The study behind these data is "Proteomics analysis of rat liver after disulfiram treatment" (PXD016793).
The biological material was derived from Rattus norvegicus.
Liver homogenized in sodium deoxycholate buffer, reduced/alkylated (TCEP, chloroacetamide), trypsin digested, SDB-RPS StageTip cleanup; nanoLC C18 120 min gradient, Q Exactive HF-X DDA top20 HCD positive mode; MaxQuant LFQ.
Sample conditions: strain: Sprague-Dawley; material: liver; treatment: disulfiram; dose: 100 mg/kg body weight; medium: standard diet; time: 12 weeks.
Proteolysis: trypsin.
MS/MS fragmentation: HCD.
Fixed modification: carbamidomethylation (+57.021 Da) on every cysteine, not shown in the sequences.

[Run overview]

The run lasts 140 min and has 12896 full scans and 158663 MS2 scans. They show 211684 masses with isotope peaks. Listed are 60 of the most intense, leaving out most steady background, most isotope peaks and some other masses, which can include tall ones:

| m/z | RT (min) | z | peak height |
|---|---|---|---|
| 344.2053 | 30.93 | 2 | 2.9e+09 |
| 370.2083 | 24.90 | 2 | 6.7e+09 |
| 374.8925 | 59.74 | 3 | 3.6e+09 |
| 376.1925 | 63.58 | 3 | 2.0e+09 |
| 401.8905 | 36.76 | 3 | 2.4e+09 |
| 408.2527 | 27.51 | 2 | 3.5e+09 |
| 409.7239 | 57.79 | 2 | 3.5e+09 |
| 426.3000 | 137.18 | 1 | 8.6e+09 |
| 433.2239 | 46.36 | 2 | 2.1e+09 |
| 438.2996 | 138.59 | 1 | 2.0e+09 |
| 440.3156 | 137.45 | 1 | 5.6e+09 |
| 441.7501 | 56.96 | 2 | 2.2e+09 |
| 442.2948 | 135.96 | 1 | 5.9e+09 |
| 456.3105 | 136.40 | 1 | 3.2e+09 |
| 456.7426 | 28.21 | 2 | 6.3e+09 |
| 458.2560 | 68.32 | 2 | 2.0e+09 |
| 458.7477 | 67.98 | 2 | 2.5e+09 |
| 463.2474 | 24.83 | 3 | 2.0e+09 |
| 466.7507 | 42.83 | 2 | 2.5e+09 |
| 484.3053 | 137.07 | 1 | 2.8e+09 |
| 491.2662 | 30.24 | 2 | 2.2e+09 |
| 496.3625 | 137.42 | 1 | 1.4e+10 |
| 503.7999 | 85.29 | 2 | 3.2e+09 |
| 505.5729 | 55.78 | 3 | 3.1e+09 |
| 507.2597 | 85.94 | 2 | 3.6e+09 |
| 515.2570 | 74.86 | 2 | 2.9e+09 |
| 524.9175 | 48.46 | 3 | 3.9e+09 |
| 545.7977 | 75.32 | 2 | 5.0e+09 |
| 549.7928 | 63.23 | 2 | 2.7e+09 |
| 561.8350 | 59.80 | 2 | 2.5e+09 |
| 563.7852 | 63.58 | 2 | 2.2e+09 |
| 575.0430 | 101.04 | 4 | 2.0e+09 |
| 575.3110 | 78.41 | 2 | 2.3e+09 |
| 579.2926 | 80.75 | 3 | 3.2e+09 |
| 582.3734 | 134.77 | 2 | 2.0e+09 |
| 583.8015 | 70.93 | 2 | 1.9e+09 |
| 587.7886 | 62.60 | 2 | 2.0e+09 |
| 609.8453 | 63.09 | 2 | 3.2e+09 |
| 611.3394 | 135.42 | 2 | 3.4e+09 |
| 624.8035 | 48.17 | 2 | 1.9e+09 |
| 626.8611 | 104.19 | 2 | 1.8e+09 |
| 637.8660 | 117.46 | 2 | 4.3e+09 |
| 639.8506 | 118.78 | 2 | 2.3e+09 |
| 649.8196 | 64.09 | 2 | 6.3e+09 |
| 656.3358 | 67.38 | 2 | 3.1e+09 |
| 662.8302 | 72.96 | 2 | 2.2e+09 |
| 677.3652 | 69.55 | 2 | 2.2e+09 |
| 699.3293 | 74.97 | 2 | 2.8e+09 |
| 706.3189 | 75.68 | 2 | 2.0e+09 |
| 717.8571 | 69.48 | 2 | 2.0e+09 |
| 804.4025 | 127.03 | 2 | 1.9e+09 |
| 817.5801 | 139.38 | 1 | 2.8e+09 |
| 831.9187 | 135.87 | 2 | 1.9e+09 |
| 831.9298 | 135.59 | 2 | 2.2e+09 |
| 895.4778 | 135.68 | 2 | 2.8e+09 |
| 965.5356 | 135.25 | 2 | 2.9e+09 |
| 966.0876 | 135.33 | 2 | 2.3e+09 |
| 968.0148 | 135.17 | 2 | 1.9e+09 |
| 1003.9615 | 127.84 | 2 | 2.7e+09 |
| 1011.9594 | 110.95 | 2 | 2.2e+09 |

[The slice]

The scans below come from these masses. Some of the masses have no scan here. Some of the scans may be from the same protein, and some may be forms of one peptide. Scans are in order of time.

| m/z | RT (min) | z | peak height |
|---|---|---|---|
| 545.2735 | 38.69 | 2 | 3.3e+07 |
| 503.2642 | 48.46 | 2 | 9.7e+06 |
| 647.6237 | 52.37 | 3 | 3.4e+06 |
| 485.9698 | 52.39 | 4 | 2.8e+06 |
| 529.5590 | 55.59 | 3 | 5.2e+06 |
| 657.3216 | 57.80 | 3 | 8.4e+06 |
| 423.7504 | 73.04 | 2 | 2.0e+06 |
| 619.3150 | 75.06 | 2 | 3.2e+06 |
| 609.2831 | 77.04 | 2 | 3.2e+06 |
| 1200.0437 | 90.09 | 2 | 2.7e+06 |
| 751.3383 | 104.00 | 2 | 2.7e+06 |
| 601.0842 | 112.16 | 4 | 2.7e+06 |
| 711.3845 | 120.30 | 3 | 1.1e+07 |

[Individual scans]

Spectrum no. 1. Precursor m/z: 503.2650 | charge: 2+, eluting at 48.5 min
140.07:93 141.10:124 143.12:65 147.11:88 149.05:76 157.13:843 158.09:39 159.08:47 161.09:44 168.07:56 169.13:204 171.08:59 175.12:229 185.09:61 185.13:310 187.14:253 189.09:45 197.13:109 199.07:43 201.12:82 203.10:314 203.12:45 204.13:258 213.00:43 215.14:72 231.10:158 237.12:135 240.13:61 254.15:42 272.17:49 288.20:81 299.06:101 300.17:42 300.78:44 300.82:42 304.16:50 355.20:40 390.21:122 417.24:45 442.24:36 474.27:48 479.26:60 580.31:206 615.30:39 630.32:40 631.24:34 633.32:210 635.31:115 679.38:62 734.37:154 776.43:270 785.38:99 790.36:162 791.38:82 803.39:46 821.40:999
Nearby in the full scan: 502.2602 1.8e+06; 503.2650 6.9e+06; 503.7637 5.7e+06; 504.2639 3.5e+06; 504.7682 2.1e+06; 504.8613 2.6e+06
Explained peaks:
  175.12 y1
  304.16 y2
  417.24 y3
  633.32 y5
  734.37 y6
  821.40 y7
  185.13 b2
  158.09 y1-NH3
  615.30 y5-H2O
  803.39 y7-H2O
  254.15 b3-H2O
  355.20 b4-H2O
  157.13 a2
  161.09 int. ST-CO
  171.08 int. ST-H2O
  189.09 int. ST
  201.12 int. LS
  203.10 int. TE-CO
  231.10 int. TE
Possible peptides:
1. ALSTESIER (confidence 99%)

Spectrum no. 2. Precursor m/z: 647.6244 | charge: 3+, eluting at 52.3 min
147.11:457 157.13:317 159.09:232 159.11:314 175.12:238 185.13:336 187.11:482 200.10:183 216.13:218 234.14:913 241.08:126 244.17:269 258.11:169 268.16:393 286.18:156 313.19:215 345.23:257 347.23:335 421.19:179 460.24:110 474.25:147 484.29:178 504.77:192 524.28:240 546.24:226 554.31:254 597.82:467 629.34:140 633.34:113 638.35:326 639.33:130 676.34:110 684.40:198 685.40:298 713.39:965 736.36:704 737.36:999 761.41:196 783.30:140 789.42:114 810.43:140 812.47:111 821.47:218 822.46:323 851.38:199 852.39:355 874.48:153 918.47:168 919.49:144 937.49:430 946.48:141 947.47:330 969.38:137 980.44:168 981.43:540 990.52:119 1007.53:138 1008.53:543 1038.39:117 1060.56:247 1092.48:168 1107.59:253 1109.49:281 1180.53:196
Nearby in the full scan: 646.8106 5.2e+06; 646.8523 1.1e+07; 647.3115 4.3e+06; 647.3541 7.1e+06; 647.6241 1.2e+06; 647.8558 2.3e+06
Explained peaks:
  147.11 y1
  244.17 y2
  187.11 y3²⁺
  713.39 y6
  812.47 y7
  783.30 b7
  969.38 b8
  159.09 imm W
Possible peptides:
1. TNHEADDWCVPSREPK (confidence 90%)

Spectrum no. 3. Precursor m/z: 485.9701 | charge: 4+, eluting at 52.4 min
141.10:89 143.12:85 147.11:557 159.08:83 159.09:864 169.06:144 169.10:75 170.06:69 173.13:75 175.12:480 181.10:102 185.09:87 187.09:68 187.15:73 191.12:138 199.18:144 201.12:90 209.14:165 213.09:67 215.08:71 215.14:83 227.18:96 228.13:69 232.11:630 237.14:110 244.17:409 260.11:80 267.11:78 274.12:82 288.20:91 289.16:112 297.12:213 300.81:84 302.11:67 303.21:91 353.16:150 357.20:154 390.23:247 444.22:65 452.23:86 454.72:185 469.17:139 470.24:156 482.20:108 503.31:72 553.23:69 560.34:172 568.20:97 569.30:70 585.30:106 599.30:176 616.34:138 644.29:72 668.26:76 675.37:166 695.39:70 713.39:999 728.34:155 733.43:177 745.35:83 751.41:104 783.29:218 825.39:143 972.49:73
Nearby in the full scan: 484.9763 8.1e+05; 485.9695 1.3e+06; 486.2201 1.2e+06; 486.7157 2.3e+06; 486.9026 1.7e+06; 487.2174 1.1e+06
Same neutral mass as scan 2, at another charge and at about the same time. Shared peaks include that scan's b7, y1, y2 and y6.
Explained peaks:
  147.11 y1
  244.17 y2
  616.34 y5
  713.39 y6
  357.20 y6²⁺
  972.49 y8
  353.16 b3
  482.20 b4
  553.23 b5
  668.26 b6
  783.29 b7
  695.39 y6-H2O
  470.24 int. PSRE
  159.09 imm W
Possible peptides:
1. TNHEADDWCVPSREPK (confidence 99%)
Probably co-isolated: M(ox)PEFYNR (2+, m/z 486.72): y1 175.12, y2 289.16, y3 452.23, y4 599.30, y5 728.34, y6 825.39

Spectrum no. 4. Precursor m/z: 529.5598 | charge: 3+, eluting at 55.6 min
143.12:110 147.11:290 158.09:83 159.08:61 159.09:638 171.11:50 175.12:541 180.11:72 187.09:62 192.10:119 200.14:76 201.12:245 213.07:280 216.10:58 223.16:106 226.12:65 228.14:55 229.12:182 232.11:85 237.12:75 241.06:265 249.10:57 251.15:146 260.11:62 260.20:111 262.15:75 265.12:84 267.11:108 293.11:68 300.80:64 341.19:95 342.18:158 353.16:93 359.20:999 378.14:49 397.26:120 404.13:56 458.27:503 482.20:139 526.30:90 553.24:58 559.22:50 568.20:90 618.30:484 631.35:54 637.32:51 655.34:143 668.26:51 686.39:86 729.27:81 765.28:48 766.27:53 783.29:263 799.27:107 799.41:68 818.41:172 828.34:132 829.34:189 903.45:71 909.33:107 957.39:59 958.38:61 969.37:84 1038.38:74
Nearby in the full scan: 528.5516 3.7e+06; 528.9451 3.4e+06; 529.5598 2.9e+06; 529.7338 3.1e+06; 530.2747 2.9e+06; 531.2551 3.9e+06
Compared with scan 3, the neutral mass is about 354.19 Da lighter. Shared peaks include scan 3's b3, b4, b5, b6 and b7. Shifted by that mass, divided by the ion's charge: that scan's y6 to 359.20 (y3 here), y6²⁺ to 180.11 (y3²⁺ here), y8 to 618.30 (y5 here).
Explained peaks:
  175.12 y1
  359.20 y3
  180.11 y3²⁺
  458.27 y4
  618.30 y5
  216.10 b2
  353.16 b3
  482.20 b4
  553.24 b5
  668.26 b6
  783.29 b7
  969.37 b8
  158.09 y1-NH3
  341.19 y3-H2O
  342.18 y3-NH3
  765.28 b7-H2O
  766.27 b7-NH3
  232.11 int. CV-CO
  249.10 int. HE-H2O
  260.11 int. CV
  267.11 int. HE
  159.09 imm W
Possible peptides:
1. TNHEADDWCVPSR (confidence 99%)

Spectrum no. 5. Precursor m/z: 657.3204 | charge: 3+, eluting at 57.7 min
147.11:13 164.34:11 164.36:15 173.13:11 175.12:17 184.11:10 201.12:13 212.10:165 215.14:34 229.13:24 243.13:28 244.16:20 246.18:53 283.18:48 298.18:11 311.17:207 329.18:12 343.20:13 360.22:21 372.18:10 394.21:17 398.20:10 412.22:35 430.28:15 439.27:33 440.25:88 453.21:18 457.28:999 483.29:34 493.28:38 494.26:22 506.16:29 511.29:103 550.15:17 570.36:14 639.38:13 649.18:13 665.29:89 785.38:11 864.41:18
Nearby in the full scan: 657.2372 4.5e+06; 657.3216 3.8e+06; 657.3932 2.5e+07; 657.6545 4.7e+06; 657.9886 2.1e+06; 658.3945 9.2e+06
Explained peaks:
  147.11 y1
  244.16 y2
  785.38 y7
  864.41 y15²⁺
  243.13 b2
  372.18 b3
  215.14 a2
Possible peptides:
1. LEELENVSRDPSNENPK (confidence 90%)

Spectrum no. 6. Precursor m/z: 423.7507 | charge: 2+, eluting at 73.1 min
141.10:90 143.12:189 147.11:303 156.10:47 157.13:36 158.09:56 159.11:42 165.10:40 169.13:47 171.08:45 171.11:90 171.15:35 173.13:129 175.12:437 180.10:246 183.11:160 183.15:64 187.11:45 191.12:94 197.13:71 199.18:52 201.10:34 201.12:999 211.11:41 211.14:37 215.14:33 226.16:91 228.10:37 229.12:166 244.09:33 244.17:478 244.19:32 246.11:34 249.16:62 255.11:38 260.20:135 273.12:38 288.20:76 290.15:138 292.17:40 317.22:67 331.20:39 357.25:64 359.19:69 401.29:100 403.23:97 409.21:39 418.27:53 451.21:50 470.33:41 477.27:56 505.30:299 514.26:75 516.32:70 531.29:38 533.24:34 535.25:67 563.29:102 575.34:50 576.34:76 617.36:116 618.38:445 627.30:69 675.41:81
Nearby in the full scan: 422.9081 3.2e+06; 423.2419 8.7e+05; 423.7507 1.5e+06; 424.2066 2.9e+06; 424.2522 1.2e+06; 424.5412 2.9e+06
Explained peaks:
  147.11 y1
  260.20 y2
  317.22 y3
  418.27 y4
  505.30 y5
  618.38 y6
  229.12 b2
  211.11 b2-H2O
  201.12 a2
  228.10 int. STG-H2O
  246.11 int. STG
  359.19 int. ISTG
Possible peptides:
1. DLISTGIK (confidence 99%)

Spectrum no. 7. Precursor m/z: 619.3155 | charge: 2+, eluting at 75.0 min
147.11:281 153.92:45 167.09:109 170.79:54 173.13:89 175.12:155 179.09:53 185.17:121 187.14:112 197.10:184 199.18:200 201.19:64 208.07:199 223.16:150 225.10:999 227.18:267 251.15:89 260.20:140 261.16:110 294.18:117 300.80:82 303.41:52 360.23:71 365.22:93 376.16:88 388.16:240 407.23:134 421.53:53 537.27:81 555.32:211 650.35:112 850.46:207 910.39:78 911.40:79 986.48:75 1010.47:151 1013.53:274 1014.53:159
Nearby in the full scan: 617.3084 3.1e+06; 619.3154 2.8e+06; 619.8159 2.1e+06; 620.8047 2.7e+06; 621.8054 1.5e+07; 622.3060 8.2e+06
Explained peaks:
  147.11 y1
  294.18 y2
  365.22 y3
  537.27 y5
  650.35 y6
  850.46 y8
  1013.53 y9
  225.10 b2
  388.16 b3
  197.10 a2
Possible peptides:
1. SHYTVLGDAFK (confidence 99%)

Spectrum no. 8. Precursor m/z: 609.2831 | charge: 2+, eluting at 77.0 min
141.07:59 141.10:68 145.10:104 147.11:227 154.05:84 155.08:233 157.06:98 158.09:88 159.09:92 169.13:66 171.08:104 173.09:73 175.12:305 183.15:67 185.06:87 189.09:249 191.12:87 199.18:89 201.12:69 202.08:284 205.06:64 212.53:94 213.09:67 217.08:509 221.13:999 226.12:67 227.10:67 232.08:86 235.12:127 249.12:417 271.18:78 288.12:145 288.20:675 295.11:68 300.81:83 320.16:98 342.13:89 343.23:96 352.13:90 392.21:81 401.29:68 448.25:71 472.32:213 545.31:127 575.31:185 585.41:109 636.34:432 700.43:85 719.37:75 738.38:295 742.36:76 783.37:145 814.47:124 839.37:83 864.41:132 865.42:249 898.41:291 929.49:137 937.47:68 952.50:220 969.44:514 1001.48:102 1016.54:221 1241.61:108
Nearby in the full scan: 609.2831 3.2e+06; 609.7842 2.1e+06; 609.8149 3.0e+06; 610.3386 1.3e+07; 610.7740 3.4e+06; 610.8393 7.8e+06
Explained peaks:
  175.12 y1
  288.20 y2
  575.31 y5
  738.38 y6
  898.41 y7
  969.44 y8
  249.12 b2
  320.16 b3
  158.09 y1-NH3
  271.18 y2-NH3
  221.13 a2
  288.12 int. TAD
Possible peptides:
1. TFACYTADIR (confidence 99%)
Probably co-isolated: SNSDNDIALLR (2+, m/z 609.31): b2 202.08, y3 401.29, y4 472.32, y5 585.41, y6 700.43, y9 1016.54

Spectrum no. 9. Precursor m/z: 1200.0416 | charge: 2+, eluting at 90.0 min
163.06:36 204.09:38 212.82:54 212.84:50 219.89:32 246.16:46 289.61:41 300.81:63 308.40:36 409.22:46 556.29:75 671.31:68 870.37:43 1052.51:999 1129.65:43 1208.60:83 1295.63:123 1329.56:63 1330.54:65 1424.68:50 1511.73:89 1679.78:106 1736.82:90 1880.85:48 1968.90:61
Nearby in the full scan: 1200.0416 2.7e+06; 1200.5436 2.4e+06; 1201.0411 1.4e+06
Explained peaks:
  246.16 y2
  409.22 y3
  556.29 y4
  671.31 y5
  1052.51 y9
  1208.60 y11
  1295.63 y12
  1424.68 y13
  1511.73 y14
  1679.78 y16
  1736.82 y17
  1880.85 y19
  870.37 b11-H2O
  1329.56 b16-H2O
Possible peptides:
1. ASDSASGSGPASESGVPGQVDFYAR (confidence 99%)

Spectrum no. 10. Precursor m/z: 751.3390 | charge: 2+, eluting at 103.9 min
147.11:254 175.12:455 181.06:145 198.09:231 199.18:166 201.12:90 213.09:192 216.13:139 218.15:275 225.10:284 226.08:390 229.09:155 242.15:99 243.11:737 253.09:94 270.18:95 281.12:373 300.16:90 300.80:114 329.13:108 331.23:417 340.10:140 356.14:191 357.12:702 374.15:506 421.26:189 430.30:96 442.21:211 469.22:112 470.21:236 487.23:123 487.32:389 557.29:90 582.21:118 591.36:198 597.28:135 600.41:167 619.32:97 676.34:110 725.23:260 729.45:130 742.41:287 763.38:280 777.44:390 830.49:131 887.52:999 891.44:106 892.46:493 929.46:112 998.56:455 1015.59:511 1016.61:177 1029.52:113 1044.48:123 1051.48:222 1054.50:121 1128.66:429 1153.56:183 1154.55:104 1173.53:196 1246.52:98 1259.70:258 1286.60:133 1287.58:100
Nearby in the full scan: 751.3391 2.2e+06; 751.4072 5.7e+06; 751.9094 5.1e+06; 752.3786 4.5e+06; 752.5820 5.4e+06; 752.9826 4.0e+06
Explained peaks:
  175.12 y1
  421.26 y3
  591.36 y5
  777.44 y6
  892.46 y7
  1029.52 y8
  226.08 b2
  725.23 b6
  198.09 a2
Possible peptides:
1. (pyro)-QNCSHDWGIFVR (confidence 99%)
Probably co-isolated: QNMLQGTEIGVLAK (2+, m/z 751.41): y1 147.11, y2 218.15, b2 243.11, y3 331.23, b3 374.15, y4 430.30, b4 487.23, y5 487.32, y6 600.41, y7 729.45, y9 887.52, y10 1015.59, y11 1128.66, y12 1259.70

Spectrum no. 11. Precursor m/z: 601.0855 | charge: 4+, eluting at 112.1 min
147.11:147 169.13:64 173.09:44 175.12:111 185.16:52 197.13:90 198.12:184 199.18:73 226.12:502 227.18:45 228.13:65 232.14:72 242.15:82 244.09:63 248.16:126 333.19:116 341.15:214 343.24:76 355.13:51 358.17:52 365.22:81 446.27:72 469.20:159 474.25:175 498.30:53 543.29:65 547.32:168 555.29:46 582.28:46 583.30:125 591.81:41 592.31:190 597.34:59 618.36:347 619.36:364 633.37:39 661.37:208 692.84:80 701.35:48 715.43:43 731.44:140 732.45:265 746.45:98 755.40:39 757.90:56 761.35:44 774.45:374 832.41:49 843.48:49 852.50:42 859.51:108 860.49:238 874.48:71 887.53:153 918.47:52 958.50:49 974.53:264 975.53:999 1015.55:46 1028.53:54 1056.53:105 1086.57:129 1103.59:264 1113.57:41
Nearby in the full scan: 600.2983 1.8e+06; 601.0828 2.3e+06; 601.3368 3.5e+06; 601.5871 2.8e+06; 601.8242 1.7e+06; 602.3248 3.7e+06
Explained peaks:
  147.11 y1
  248.16 y2
  474.25 y4
  715.43 y6
  852.50 y7
  1015.55 y8
  701.35 y11²⁺
  757.90 y12²⁺
  543.29 y13³⁺
  498.30 b4
  661.37 b5
  774.45 b6
  887.53 b7
  692.84 y11-NH3²⁺
  633.37 a5
  746.45 a6
Possible peptides:
1. LRDLYLILQEEYHLKPETK (confidence 99%)

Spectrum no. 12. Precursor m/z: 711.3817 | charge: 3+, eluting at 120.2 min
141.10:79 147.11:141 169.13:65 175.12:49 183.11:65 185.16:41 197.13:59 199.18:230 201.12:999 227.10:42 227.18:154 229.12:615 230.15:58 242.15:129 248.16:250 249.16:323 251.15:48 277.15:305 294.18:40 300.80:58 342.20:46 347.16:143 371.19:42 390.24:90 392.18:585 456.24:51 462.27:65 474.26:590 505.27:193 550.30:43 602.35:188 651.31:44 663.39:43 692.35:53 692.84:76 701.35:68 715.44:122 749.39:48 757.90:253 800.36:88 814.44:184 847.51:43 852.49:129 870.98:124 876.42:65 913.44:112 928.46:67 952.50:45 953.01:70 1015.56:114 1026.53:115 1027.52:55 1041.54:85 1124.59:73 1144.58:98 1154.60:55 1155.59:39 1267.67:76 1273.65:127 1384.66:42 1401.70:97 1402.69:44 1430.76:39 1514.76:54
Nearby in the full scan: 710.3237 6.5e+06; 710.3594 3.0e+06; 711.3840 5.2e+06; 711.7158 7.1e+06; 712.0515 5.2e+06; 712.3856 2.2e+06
Compared with scan 11, this peptide measures about 269.19 Da lighter. The peaks in common include scan 11's y1, y2, y4, y6, y7, y8, y11²⁺ and y12²⁺. Moved by the same mass: that scan's b4 to 229.12 (b2 here), b5 to 392.18 (b3 here), b6 to 505.27 (b4 here).
Explained peaks:
  147.11 y1
  248.16 y2
  474.26 y4
  602.35 y5
  715.44 y6
  852.49 y7
  1015.56 y8
  1273.65 y10
  1401.70 y11
  701.35 y11²⁺
  757.90 y12²⁺
  814.44 y13²⁺
  870.98 y14²⁺
  229.12 b2
  392.18 b3
  505.27 b4
  230.15 y2-H2O
  456.24 y4-H2O
  692.35 y11-H2O²⁺
  692.84 y11-NH3²⁺
  749.39 y12-NH3²⁺
  201.12 a2
  199.18 int. LI-CO
  227.10 int. PE
  227.18 int. LI
  242.15 int. LQ
  249.16 int. LY-CO
  251.15 int. HL
  277.15 int. LY
  371.19 int. LQE
  390.24 int. LYL
Possible peptides:
1. DLYLILQEEYHLKPETK (confidence 99%)

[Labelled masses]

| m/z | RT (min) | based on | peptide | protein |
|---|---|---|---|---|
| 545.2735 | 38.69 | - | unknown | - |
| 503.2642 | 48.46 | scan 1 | ALSTESIER | Pdk1 |
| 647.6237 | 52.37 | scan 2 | TNHEADDWCVPSREPK | Pdk1 |
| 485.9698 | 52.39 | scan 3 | TNHEADDWCVPSREPK | Pdk1 |
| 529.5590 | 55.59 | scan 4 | TNHEADDWCVPSR | Pdk1 |
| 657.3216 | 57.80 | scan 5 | LEELENVSRDPSNENPK | Rig1 |
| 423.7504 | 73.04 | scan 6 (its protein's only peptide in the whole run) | DLISTGIK | Ahsp (rests on one peptide) |
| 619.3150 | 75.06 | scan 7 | SHYTVLGDAFK | Rig1 |
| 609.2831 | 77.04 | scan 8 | TFACYTADIR | Rig1 |
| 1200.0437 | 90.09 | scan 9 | ASDSASGSGPASESGVPGQVDFYAR | Pdk1 |
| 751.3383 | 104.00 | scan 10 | (pyro)-QNCSHDWGIFVR | Rig1 |
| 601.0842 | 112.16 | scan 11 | LRDLYLILQEEYHLKPETK | Rig1 |
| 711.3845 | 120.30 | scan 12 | DLYLILQEEYHLKPETK | Rig1 |

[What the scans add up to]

- Scans 1, 2, 3, 4 and 9: 4 peptides of [Pyruvate dehydrogenase (acetyl-transferring)] kinase isozyme 1, mitochondrial (Pdk1, Q63065). These scans cover residues 27-51, 389-397 and 411-426 of its 434 residues.
- Scans 5, 7, 8, 10, 11 and 12: 6 peptides of RNA helicase (Rig1, A0A8I6GKW7). These scans cover residues 595-630, 816-825, 830-840 and 868-879 of its 926 residues.